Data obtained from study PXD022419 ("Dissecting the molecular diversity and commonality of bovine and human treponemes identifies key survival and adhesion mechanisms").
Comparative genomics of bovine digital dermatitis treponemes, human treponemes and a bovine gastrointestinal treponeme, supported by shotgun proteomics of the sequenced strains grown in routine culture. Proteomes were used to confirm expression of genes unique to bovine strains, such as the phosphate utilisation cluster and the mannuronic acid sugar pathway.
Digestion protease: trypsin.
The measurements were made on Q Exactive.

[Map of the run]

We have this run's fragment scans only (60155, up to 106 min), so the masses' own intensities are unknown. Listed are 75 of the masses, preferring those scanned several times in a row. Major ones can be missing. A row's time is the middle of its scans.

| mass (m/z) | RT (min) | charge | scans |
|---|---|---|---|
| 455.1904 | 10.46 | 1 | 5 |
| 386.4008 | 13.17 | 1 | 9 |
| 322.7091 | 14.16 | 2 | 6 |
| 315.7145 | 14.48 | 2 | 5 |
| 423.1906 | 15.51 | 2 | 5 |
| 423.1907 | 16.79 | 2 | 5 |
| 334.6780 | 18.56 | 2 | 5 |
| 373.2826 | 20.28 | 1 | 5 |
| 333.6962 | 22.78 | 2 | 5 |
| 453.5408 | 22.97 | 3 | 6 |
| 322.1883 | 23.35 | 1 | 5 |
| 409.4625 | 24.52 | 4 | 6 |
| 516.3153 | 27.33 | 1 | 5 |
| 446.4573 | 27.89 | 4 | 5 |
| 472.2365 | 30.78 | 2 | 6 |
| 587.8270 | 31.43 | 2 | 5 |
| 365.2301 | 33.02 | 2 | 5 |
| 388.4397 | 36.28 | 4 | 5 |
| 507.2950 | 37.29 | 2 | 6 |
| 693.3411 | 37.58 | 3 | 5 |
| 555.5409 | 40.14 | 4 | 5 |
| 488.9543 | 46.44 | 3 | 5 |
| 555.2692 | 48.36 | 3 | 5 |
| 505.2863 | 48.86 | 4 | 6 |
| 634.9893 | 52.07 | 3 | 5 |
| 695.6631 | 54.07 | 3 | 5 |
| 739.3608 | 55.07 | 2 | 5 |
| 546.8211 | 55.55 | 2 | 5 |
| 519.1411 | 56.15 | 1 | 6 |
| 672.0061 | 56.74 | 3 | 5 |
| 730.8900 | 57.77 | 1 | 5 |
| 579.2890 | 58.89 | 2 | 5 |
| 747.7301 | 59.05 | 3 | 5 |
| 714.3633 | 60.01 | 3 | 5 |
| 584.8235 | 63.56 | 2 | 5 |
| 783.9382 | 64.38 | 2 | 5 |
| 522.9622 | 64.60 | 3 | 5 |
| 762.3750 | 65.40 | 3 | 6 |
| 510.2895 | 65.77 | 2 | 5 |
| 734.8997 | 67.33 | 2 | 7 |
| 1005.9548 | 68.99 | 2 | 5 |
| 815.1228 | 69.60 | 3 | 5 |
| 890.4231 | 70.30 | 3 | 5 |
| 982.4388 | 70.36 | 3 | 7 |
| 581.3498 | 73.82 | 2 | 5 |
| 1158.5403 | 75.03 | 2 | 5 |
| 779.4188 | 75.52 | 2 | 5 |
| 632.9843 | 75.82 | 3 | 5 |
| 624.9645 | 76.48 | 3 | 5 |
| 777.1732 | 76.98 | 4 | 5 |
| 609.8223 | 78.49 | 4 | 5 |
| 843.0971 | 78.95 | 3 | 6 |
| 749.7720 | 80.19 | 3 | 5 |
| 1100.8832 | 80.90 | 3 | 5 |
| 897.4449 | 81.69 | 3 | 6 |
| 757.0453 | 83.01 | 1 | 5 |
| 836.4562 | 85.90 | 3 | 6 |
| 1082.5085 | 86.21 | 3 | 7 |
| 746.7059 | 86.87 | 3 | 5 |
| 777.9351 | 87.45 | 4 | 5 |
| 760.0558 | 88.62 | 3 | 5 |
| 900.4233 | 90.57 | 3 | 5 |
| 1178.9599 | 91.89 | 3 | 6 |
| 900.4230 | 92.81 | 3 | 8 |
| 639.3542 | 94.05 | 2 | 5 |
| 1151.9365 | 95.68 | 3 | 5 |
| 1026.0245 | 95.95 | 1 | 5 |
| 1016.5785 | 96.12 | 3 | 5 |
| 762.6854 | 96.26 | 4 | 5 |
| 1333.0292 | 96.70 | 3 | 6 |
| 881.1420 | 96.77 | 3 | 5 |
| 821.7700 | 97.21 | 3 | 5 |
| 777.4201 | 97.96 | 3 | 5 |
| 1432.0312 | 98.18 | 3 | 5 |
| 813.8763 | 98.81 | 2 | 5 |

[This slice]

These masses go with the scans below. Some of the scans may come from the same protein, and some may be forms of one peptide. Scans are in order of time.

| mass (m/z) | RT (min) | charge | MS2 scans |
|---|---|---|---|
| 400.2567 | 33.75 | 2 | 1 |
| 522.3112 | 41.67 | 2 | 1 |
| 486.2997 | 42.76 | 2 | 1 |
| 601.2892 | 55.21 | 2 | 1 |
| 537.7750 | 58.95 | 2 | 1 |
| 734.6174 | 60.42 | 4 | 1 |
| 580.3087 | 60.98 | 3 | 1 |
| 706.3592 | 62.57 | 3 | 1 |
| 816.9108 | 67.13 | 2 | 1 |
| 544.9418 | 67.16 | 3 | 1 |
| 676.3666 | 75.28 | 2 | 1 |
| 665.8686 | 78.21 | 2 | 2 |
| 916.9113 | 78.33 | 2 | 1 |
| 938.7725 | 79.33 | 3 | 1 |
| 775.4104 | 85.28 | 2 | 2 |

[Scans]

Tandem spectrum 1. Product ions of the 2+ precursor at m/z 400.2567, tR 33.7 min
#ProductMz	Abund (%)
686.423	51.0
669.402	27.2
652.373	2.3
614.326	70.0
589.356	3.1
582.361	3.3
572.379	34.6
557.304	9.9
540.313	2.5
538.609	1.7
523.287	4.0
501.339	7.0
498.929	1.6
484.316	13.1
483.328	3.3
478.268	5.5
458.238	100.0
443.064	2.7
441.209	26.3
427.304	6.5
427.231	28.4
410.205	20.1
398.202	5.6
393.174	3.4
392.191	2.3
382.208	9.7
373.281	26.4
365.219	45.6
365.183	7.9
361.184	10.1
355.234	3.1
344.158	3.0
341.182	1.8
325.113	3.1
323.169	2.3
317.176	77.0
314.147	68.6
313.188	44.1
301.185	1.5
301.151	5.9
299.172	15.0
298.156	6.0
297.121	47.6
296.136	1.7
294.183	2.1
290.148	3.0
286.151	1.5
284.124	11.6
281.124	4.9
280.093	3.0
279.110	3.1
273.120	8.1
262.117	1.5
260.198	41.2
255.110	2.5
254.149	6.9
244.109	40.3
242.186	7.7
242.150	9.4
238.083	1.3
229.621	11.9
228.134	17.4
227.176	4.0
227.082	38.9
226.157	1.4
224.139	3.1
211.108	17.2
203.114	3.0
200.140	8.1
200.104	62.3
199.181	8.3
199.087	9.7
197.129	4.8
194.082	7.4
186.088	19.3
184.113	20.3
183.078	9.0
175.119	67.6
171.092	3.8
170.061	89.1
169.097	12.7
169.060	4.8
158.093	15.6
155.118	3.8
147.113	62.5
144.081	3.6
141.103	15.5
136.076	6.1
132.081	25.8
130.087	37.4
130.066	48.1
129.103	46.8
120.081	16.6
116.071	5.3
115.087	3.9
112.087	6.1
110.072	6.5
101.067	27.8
Assignment: LNAQLLK
Reliability: very likely
Assigned peaks: 129.103: y1-H2O+ | 130.087: y1-NH3+ | 147.113: y1+ | 200.140: a2+ | 211.108: b2-NH3+ | 228.134: b2+ | 242.186: y2-H2O+ | 260.198: y2+ | 299.172: b3+ | 313.188: internal-AQL | 314.147: internal-NAQ | 355.234: internal-QLL | 373.281: y3+ | 410.205: b4-NH3+ | 427.231: b4+ | 483.328: y4-H2O+ | 484.316: y4-NH3+ | 501.339: y4+ | 523.287: b5-NH3+ | 540.313: b5+ | 572.379: y5+ | 669.402: y6-NH3+ | 686.423: y6+
Likely also present: WGVPADR [z=2] - 175.119: y1+ | 244.109: b2+ | 290.148: y2+ | 361.184: y3+ | 458.238: y4+ | 557.304: y5+ | 614.326: y6+

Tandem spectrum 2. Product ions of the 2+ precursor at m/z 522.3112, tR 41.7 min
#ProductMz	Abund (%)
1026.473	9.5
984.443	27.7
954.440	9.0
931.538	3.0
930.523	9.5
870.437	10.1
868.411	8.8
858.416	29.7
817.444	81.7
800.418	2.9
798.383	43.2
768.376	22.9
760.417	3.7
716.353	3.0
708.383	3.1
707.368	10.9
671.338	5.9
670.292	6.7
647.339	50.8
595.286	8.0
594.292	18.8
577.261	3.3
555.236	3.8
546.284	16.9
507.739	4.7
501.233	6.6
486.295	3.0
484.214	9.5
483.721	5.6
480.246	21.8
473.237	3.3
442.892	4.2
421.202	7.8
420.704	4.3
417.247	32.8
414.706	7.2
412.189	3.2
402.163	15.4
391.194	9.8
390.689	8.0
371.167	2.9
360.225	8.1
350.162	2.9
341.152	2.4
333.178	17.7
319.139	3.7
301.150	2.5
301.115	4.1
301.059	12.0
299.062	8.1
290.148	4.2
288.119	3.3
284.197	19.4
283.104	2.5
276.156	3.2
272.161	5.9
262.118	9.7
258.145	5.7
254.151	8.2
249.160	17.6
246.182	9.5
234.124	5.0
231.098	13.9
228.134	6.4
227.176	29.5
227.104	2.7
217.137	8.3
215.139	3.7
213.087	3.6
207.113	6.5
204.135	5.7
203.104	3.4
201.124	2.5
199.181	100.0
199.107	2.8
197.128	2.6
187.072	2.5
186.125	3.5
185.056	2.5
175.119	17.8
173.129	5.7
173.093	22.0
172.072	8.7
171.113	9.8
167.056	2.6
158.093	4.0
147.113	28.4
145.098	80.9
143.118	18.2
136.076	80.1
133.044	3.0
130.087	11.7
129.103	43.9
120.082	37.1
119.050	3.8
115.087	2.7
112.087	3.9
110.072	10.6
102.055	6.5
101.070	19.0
Assignment: ILGITEGNVK
Reliability: near certain
Assigned peaks: 102.055: immonium E | 129.103: y1-H2O+ | 130.087: y1-NH3+ | 147.113: y1+ | 199.181: a2+ | 227.176: b2+ | 246.182: y2+ | 254.151: internal-GIT-H2O | 272.161: internal-GIT | 283.104: internal-EGN-H2O | 284.197: b3+ | 288.119: internal-TEG | 301.115: internal-EGN | 360.225: y3+ | 402.163: internal-TEGN | 417.247: y4+ | 546.284: y5+ | 647.339: y6+ | 760.417: y7+ | 800.418: y8-NH3+ | 817.444: y8+ | 930.523: y9+
Likely also present: TAYINFGEK [z=2] - 173.093: b2+ | 276.156: y2+ | 333.178: y3+ | 480.246: y4+ | 594.292: y5+ | 870.437: y7+

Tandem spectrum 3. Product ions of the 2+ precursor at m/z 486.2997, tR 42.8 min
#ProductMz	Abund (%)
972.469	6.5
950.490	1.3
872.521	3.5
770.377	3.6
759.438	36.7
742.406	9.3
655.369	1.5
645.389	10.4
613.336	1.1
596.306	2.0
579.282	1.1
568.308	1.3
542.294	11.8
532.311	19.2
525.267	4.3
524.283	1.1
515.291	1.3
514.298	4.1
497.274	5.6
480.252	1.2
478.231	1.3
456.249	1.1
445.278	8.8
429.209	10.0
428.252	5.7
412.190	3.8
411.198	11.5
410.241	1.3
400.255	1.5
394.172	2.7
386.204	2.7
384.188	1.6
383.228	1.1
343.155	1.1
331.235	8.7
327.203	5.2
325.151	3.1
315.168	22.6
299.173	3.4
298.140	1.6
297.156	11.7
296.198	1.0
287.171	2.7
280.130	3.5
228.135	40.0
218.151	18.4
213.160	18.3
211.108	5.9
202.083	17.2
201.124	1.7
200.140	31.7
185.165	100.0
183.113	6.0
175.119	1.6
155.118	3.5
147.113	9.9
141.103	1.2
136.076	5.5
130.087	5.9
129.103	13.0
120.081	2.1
Assignment: VINLSNIAK
Reliability: near certain
Assigned peaks: 129.103: y1-H2O+ | 130.087: y1-NH3+ | 147.113: y1+ | 185.165: a2+ | 200.140: y2-H2O+ | 201.124: y2-NH3+ | 202.083: internal-SN | 213.160: b2+ | 218.151: y2+ | 228.135: internal-IN | 297.156: internal-NLS-H2O | 299.173: internal-NIA | 315.168: internal-NLS | 327.203: b3+ | 331.235: y3+ | 386.204: internal-SNIA | 428.252: y4-NH3+ | 429.209: internal-NLSN | 445.278: y4+ | 514.298: y5-H2O+ | 532.311: y5+ | 645.389: y6+ | 742.406: y7-NH3+ | 759.438: y7+ | 872.521: y8+

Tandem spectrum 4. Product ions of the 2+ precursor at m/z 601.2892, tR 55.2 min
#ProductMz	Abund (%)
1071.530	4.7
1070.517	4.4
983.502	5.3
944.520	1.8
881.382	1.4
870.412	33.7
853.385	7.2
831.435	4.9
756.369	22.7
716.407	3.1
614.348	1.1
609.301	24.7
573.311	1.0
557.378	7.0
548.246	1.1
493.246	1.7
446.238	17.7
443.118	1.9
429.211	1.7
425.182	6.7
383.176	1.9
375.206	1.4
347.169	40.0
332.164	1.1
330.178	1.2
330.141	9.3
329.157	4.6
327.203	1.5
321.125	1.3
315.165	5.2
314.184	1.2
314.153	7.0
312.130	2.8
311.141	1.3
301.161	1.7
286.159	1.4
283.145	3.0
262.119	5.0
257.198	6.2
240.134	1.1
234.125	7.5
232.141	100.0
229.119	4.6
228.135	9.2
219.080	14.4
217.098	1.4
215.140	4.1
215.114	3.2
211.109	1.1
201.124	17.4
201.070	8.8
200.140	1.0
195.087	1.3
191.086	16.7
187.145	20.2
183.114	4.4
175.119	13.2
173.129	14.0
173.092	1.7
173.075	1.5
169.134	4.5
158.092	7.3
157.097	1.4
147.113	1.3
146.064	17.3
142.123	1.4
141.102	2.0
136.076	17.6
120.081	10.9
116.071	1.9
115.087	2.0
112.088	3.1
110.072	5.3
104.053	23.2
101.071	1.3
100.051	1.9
Assignment: MSLAASGFFDR
Reliability: toss-up
Assigned peaks: 104.053: immonium M | 112.088: immonium R-NH3 | 120.081: immonium F | 158.092: y1-NH3+ | 175.119: y1+ | 191.086: a2+ | 201.070: b2-H2O+ | 219.080: b2+ | 314.153: b3-H2O+ | 332.164: b3+ | 853.385: y8-NH3+ | 870.412: y8+ | 983.502: y9+ | 1070.517: y10+ | 1071.530: y10+ isotope

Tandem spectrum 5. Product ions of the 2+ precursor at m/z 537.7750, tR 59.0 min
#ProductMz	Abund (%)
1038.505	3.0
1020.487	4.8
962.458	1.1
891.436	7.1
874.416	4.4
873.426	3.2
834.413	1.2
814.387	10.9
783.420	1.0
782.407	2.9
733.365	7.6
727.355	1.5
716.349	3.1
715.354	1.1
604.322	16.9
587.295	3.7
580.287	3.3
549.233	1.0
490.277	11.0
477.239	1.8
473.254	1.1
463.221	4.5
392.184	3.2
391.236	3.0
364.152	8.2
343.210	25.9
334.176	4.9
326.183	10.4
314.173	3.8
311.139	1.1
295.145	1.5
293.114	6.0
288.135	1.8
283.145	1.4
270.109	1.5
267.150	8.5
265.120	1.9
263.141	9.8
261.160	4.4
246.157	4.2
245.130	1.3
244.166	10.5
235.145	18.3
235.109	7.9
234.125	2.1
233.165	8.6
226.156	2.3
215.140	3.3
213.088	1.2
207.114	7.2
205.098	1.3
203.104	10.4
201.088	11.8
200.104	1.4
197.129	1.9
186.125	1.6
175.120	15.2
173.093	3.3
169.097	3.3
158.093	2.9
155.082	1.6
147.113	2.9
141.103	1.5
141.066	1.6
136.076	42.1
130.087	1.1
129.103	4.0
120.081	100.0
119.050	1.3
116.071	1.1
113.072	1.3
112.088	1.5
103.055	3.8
Assignment: LFSFSNFGR
Reliability: very likely
Assigned peaks: 112.088: immonium R-NH3 | 120.081: immonium F | 158.093: y1-NH3+ | 175.120: y1+ | 233.165: a2+ | 261.160: b2+ | 580.287: y5+ | 727.355: y6+ | 814.387: y7+
Likely also present: VYAEIFGTENFPAR [z=3] - 246.157: y2+ | 263.141: b2+ | 334.176: b3+ | 343.210: y3+ | 463.221: b4+ | 490.277: y4+ | 604.322: y5+ | 733.365: y6+ | 834.413: y7+ | 891.436: y8+ | 1038.505: y9+

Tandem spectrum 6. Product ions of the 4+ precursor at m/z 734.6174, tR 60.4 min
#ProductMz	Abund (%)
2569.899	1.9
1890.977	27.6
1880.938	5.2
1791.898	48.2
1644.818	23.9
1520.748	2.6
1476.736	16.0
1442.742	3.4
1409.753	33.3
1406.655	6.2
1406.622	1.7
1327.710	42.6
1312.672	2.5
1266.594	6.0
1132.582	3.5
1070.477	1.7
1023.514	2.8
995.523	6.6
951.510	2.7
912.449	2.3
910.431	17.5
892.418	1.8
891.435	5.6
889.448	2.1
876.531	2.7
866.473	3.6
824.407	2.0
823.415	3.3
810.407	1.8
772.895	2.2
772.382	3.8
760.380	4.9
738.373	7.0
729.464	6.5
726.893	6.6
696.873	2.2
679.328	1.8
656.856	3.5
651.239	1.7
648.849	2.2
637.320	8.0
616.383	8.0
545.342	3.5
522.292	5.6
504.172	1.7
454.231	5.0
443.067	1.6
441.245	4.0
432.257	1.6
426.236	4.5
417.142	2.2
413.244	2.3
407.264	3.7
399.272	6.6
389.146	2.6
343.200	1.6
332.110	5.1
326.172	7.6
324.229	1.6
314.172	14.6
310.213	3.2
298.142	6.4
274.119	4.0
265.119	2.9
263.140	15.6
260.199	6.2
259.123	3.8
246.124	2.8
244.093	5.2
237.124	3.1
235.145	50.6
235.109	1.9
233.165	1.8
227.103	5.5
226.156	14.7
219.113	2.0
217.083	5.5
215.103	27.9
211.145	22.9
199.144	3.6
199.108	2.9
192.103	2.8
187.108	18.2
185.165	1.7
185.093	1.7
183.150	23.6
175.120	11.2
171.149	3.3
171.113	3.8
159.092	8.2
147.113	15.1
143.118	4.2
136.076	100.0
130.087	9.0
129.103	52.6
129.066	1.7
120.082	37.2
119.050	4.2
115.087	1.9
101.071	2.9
Assignment: VYTDDPKTNPEAKPIDQISWDDFIK
Reliability: very likely
Assigned peaks: 101.071: immonium Q | 120.082: immonium F | 129.103: y1-H2O+ | 130.087: y1-NH3+ | 136.076: immonium Y | 147.113: y1+ | 159.092: immonium W | 235.145: a2+ | 260.199: y2+ | 263.140: b2+ | 298.142: internal-PEA | 326.172: internal-PID | 332.110: internal-TDD | 389.146: internal-SWD | 407.264: y3+ | 417.142: internal-WDD | 426.236: internal-PEAK | 441.245: internal-PKTN | 454.231: internal-PIDQ | 504.172: internal-SWDD | 522.292: y4+ | 637.320: y5+ | 892.418: y7-H2O+ | 910.431: y7+ | 1023.514: y8+ | 1266.594: y10+ | 1476.736: y12+

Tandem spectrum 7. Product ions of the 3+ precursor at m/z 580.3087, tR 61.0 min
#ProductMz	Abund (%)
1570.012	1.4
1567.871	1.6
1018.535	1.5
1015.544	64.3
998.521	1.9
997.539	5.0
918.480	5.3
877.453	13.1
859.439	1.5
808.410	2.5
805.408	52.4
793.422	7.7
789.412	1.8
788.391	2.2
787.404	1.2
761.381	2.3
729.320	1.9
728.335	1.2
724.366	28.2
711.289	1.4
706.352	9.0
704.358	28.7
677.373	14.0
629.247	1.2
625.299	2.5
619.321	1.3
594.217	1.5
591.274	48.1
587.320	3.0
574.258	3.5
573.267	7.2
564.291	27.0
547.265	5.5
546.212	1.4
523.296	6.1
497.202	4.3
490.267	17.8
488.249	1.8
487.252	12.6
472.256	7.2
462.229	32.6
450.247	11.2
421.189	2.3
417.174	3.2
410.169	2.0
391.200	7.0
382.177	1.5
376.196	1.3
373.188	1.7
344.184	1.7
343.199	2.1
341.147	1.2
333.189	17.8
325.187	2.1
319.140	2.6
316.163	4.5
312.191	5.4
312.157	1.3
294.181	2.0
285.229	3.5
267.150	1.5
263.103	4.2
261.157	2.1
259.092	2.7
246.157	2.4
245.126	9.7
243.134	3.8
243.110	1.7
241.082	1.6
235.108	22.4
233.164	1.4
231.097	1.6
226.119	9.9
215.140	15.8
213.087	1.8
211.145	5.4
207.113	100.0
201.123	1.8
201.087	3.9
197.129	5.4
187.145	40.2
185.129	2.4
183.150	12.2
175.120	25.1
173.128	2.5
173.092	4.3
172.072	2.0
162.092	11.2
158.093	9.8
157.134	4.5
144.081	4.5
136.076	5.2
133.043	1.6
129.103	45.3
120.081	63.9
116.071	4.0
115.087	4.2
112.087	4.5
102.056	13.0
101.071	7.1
Assignment: SFFDKVPITLEEASR
Reliability: near certain
Assigned peaks: 102.056: immonium E | 112.087: immonium R-NH3 | 120.081: immonium F | 158.093: y1-NH3+ | 173.092: internal-EA-CO | 175.120: y1+ | 183.150: internal-PI-CO | 187.145: internal-IT-CO | 197.129: internal-VP | 201.087: internal-EA | 207.113: a2+ | 211.145: internal-PI | 215.140: internal-IT | 231.097: internal-EE-CO | 235.108: b2+ | 241.082: internal-EE-H2O | 243.134: internal-LE | 245.126: y2-NH3+ | 259.092: internal-EE | 263.103: internal-FD | 294.181: internal-PIT-H2O | 312.191: internal-PIT | 316.163: y3-NH3+ | 333.189: y3+ | 343.199: internal-DKV | 344.184: internal-TLE | 382.177: b3+ | 391.200: internal-FDK | 410.169: internal-FFD | 462.229: y4+ | 490.267: internal-FDKV | 497.202: b4+ | 573.267: y5-H2O+ | 591.274: y5+ | 625.299: b5+ | 704.358: y6+ | 706.352: b6-H2O+ | 724.366: b6+ | 805.408: y7+ | 997.539: y9-H2O+ | 998.521: y9-NH3+ | 1015.544: y9+ | 1018.535: b9-NH3+
Likely also present: SSNQETVLAEINGFAR [z=3] - 246.157: y2+ | 417.174: b4+ | 450.247: y4+ | 546.212: b5+ | 564.291: y5+ | 677.373: y6+ | 877.453: y8+

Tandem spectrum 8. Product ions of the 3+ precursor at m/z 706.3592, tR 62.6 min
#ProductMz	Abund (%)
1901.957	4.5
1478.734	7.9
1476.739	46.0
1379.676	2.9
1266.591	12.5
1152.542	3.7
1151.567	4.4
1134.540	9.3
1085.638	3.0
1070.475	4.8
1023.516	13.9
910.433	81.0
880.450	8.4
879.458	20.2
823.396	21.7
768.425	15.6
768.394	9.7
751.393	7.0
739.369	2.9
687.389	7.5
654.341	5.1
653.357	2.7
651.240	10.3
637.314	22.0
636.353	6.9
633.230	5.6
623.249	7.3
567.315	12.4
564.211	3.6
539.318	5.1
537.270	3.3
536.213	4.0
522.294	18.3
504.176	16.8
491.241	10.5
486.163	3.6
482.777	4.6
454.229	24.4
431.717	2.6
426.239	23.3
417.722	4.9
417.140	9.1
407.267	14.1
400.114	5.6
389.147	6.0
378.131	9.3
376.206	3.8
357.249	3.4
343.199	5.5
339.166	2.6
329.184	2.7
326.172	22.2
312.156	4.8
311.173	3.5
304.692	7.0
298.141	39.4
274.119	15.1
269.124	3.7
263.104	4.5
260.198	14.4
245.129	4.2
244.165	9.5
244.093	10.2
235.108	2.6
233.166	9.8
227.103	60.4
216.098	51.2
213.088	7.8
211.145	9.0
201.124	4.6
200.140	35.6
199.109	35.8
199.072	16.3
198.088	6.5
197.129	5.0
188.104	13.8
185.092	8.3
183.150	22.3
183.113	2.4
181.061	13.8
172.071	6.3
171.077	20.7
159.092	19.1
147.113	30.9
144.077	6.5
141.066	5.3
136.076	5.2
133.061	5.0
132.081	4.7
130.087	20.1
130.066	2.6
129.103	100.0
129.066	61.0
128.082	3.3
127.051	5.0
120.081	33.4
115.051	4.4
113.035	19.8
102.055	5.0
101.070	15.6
Against scan 6, this peptide measures about 818.38 Da lighter. Recurring here: that scan's y2+, y3+, y4+, y5+, y7+, y8+, y10+ and y12+.
Assignment: TNPEAKPIDQISWDDFIK
Reliability: near certain
Assigned peaks: 101.070: immonium Q | 102.055: immonium E | 120.081: immonium F | 129.103: y1-H2O+ | 130.087: y1-NH3+ | 147.113: y1+ | 159.092: immonium W | 188.104: a2+ | 198.088: b2-H2O+ | 199.072: b2-NH3+ | 216.098: b2+ | 260.198: y2+ | 298.141: internal-PEA | 311.173: internal-EAK-H2O | 312.156: b6-H2O++ | 326.172: internal-PID | 329.184: internal-EAK | 378.131: internal-DDF | 389.147: internal-SWD | 407.267: y3+ | 417.140: internal-WDD | 417.722: b8-NH3++ | 426.239: b8++ | 454.229: internal-PIDQ | 504.176: internal-SWDD | 522.294: y4+ | 564.211: internal-WDDF | 567.315: internal-PIDQI | 637.314: y5+ | 823.396: y6+ | 910.433: y7+ | 1023.516: y8+ | 1134.540: y9-NH3+ | 1151.567: y9+ | 1266.591: y10+ | 1379.676: y11+ | 1476.739: y12+ | 1901.957: y16+

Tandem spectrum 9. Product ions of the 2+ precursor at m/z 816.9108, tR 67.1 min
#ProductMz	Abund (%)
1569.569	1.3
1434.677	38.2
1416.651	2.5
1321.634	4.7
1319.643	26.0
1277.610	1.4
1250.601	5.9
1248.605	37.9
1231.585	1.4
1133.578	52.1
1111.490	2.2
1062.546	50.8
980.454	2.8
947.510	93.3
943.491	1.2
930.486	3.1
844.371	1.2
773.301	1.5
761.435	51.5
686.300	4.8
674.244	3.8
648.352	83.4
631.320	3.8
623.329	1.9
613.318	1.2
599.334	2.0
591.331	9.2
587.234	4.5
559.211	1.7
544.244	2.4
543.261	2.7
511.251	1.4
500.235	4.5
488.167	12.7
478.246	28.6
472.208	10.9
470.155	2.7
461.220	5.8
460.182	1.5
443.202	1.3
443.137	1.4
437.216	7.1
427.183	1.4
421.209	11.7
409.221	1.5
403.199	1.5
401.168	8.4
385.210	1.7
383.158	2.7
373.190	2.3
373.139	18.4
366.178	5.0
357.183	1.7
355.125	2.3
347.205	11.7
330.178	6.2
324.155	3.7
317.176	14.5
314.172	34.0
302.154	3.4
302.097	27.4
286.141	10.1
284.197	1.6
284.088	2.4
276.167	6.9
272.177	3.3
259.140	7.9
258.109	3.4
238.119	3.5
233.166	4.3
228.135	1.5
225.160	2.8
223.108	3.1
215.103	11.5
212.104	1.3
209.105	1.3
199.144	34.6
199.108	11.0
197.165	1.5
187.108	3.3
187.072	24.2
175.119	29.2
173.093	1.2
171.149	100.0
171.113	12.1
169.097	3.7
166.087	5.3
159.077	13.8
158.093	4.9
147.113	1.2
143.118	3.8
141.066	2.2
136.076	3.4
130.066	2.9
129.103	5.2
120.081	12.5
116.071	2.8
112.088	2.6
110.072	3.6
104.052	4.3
Assignment: VVDADADWIGIMATR
Reliability: near certain
Assigned peaks: 104.052: immonium M | 112.088: immonium R-NH3 | 143.118: internal-IG-CO | 158.093: y1-NH3+ | 159.077: internal-DA-CO | 171.113: internal-IG | 171.149: a2+ | 173.093: internal-AT | 175.119: y1+ | 187.072: internal-DA | 187.108: internal-VD-CO | 199.144: b2+ | 215.103: internal-VD | 258.109: internal-ADA | 259.140: y2-NH3+ | 276.167: y2+ | 284.197: internal-IGI | 286.141: internal-VDA | 302.097: internal-DAD | 302.154: internal-GIM | 314.172: b3+ | 330.178: y3-NH3+ | 347.205: y3+ | 373.139: internal-DADA | 373.190: internal-GIMA | 385.210: b4+ | 401.168: internal-VDAD | 461.220: y4-NH3+ | 478.246: y4+ | 500.235: b5+ | 591.331: y5+ | 631.320: y6-NH3+ | 648.352: y6+ | 686.300: b7+ | 761.435: y7+ | 930.486: y8-NH3+ | 947.510: y8+ | 1062.546: y9+ | 1133.578: y10+ | 1231.585: y11-NH3+ | 1248.605: y11+ | 1319.643: y12+ | 1416.651: y13-H2O+ | 1434.677: y13+

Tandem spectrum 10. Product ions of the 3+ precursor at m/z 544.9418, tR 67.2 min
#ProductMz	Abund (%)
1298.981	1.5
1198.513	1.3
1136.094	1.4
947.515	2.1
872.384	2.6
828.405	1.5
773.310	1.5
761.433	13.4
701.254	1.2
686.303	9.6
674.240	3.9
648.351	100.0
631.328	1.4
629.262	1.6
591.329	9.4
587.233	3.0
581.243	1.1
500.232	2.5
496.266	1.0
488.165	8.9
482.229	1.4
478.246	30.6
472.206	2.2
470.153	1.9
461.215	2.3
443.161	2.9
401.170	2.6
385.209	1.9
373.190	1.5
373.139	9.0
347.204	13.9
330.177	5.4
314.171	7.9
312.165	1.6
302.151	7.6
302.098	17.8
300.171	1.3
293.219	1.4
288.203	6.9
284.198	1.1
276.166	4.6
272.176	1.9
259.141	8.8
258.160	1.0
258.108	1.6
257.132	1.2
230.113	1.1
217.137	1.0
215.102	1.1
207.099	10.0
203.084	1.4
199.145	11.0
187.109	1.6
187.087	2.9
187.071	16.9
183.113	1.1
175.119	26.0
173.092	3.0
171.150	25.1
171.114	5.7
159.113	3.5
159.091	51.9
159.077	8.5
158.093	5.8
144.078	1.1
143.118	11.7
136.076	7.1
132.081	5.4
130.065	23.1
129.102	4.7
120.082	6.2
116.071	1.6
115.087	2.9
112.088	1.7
The same neutral mass as scan 9, at another charge and at about the same time. Shared peaks include that scan's y1+, y2+, y3+, y4+, y5+, y6+, y7+ and y8+.
Assignment: VVDADADWIGIMATR
Reliability: near certain
Assigned peaks: 112.088: immonium R-NH3 | 143.118: internal-IG-CO | 158.093: y1-NH3+ | 159.077: internal-DA-CO | 159.091: immonium W | 171.114: internal-IG | 171.150: a2+ | 173.092: internal-AT | 175.119: y1+ | 187.071: internal-DA | 187.109: internal-VD-CO | 199.145: b2+ | 203.084: internal-MA | 215.102: internal-VD | 258.108: internal-ADA | 259.141: y2-NH3+ | 272.176: internal-WI-CO | 276.166: y2+ | 284.198: internal-IGI | 300.171: internal-WI | 302.098: internal-DAD | 314.171: b3+ | 330.177: y3-NH3+ | 347.204: y3+ | 373.139: internal-DADA | 373.190: internal-GIMA | 385.209: b4+ | 401.170: internal-VDAD | 461.215: y4-NH3+ | 478.246: y4+ | 482.229: b5-H2O+ | 500.232: b5+ | 591.329: y5+ | 631.328: y6-NH3+ | 648.351: y6+ | 686.303: b7+ | 761.433: y7+ | 872.384: b8+ | 947.515: y8+

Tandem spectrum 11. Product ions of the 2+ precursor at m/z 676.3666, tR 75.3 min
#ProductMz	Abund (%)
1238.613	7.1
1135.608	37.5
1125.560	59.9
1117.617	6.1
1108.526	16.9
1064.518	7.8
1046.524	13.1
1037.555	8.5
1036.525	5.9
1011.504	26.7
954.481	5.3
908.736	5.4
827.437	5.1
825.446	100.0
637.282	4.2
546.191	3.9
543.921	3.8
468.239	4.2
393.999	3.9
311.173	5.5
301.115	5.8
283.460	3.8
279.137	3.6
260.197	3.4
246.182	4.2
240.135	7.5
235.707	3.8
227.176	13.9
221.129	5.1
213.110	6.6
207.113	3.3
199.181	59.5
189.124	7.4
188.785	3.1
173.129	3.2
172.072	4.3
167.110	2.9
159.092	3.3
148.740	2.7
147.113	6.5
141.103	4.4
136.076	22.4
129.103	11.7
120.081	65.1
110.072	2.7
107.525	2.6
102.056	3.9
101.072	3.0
Assignment: none found

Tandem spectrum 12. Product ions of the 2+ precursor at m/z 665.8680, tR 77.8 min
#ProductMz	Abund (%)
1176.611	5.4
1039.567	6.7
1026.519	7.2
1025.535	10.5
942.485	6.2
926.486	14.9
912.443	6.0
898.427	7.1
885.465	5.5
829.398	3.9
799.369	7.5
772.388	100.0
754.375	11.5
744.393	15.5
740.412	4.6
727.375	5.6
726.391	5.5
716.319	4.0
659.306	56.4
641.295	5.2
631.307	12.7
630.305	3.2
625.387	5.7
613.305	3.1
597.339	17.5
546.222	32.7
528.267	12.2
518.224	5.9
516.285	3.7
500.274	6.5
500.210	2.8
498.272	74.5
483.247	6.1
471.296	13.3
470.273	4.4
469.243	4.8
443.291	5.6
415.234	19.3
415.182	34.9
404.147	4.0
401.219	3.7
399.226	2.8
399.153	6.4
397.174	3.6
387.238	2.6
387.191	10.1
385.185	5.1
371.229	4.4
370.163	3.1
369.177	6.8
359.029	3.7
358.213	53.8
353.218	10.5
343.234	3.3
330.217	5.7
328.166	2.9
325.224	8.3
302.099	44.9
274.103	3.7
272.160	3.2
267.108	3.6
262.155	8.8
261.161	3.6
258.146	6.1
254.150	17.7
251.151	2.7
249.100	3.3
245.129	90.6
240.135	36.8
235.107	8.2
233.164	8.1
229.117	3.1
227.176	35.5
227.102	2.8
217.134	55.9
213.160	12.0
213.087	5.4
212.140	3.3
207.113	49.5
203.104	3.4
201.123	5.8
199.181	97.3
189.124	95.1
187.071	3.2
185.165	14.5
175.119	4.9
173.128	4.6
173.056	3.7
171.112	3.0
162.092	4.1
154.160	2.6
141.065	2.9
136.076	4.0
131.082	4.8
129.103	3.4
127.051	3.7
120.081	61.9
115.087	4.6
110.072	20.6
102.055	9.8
Assignment: ILN(+0.98)GEPFIGTVIG
Reliability: near certain
Assigned peaks: 102.055: immonium E | 120.081: immonium F | 171.112: y2-H2O+ | 189.124: y2+ | 199.181: a2+ | 227.176: b2+ | 240.135: internal-GTV-H2O | 254.150: internal-IGT-H2O | 258.146: internal-GTV | 272.160: internal-IGT | 302.099: internal-N(+0.98)GE | 358.213: internal-PFI | 371.229: y4-H2O+ | 399.153: internal-N(+0.98)GEP | 399.226: b4+ | 415.182: internal-LN(+0.98)GE | 415.234: internal-PFIG | 500.274: a5+ | 516.285: internal-PFIGT | 528.267: b5+ | 744.393: a7+ | 754.375: b7-H2O+ | 772.388: b7+ | 885.465: b8+ | 942.485: b9+ | 1025.535: b10-H2O+ | 1026.519: b10-NH3+

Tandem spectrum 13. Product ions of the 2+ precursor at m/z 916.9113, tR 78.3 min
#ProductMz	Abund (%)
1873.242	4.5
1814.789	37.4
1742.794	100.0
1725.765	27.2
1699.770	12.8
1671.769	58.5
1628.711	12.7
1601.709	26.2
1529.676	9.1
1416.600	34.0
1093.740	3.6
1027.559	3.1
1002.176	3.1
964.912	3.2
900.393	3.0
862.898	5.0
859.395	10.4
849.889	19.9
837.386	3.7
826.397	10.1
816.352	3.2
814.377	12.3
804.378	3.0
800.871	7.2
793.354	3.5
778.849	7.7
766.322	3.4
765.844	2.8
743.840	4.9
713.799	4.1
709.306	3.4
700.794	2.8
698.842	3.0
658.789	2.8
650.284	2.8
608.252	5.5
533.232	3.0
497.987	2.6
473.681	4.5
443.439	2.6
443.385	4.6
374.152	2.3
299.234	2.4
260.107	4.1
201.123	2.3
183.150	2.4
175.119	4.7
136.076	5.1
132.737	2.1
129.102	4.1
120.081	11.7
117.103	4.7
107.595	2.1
Assignment: unassigned

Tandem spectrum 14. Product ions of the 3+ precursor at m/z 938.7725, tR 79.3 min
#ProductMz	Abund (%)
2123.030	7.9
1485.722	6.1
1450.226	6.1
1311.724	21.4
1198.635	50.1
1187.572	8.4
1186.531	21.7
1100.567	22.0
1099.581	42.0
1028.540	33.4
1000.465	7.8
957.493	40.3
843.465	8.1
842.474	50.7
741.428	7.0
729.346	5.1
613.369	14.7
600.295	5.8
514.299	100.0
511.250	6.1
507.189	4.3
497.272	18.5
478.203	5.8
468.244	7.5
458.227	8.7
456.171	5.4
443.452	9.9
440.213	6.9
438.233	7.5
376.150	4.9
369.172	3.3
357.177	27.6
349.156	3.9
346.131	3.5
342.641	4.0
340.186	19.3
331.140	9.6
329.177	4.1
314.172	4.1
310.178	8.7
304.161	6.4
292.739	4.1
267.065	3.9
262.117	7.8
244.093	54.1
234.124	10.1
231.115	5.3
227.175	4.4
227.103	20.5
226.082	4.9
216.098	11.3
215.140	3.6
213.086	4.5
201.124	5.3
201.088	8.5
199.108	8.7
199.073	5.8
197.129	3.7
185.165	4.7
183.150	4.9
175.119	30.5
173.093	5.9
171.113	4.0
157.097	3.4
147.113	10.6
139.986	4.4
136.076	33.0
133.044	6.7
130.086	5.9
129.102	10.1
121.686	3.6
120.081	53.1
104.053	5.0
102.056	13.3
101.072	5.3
Assignment: none found
Some peaks fit a peptide that may have been co-isolated: NELTAAEIAEADC(+57.02)IIVAADTQVPLER [z=3] - 175.119: y1+ | 244.093: b2+ | 304.161: y2+ | 357.177: b3+ | 458.227: b4+ | 514.299: y4+ | 600.295: b6+ | 613.369: y5+ | 729.346: b7+ | 741.428: y6+ | 842.474: y7+ | 957.493: y8+ | 1028.540: y9+ | 1099.581: y10+ | 1198.635: y11+ | 1311.724: y12+

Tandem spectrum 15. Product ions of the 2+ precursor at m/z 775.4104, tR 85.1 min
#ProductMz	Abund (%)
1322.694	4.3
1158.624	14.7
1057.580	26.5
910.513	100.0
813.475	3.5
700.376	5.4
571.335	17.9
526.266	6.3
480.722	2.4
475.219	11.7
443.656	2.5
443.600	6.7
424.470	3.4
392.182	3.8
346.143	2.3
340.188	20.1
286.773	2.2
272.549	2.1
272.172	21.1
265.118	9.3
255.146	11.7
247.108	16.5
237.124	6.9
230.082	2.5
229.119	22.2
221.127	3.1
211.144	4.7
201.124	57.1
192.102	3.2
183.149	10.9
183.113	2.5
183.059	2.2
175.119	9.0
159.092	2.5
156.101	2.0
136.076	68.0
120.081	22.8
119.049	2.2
Assignment: DIYTFPLEWLPR
Reliability: near certain
Assigned peaks: 120.081: immonium F | 136.076: immonium Y | 159.092: immonium W | 175.119: y1+ | 183.149: internal-PL-CO | 201.124: a2+ | 211.144: internal-PL | 229.119: b2+ | 237.124: internal-YT-CO | 247.108: internal-YT-H2O | 255.146: y2-NH3+ | 265.118: internal-YT | 272.172: y2+ | 340.188: internal-PLE | 392.182: b3+ | 475.219: b4-H2O+ | 526.266: internal-PLEW | 571.335: y4+ | 700.376: y5+ | 910.513: y7+ | 1057.580: y8+ | 1158.624: y9+

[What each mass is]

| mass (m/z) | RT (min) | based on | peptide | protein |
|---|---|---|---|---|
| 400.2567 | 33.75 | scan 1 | LNAQLLK | Uridylate kinase (A0A0B7GRS4) |
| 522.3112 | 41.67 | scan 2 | ILGITEGNVK | RNA polymerase sigma factor (A0A0B7GUT9) |
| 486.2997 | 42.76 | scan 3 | VINLSNIAK | Uridylate kinase (A0A0B7GRS4) |
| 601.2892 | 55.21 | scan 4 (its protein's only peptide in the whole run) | MSLAASGFFDR (uncertain) | Uncharacterized protein (A0AAE6IVW8), if the peptide is right (rests on one peptide) |
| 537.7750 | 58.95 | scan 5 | LFSFSNFGR | Maltose/maltodextrin transport system permease protein MalG (A0AAE6M6I2) |
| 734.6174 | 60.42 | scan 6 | VYTDDPKTNPEAKPIDQISWDDFIK | Uridylate kinase (A0A0B7GRS4) |
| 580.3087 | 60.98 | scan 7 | SFFDKVPITLEEASR | Maltose/maltodextrin transport system permease protein MalG (A0AAE6M6I2) |
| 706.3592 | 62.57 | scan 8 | TNPEAKPIDQISWDDFIK | Uridylate kinase (A0A0B7GRS4) |
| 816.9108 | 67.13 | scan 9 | VVDADADWIGIMATR | Uridylate kinase (A0A0B7GRS4) |
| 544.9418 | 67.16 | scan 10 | VVDADADWIGIMATR | Uridylate kinase (A0A0B7GRS4) |
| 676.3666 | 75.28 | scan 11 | not assigned | - |
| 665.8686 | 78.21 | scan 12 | ILN(+0.98)GEPFIGTVIG | Uridylate kinase (A0A0B7GRS4) |
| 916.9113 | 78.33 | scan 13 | not assigned | - |
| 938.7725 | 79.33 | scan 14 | not assigned | - |
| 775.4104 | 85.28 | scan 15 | DIYTFPLEWLPR | Maltose/maltodextrin transport system permease protein MalG (A0AAE6M6I2) |

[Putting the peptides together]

- Scans 1, 3, 6, 8, 9, 10 and 12: 6 peptides of Uridylate kinase (FUT82_03945, A0A0B7GRS4, Treponema phagedenis). These scans cover residues 66-87, 140-173 and 216-228 of its 228 residues.
- Scans 5, 7 and 15: 3 peptides of Maltose/maltodextrin transport system permease protein MalG (FUT82_05770, A0AAE6M6I2, Treponema phagedenis). These scans cover residues 39-50, 60-68 and 160-174 of its 277 residues.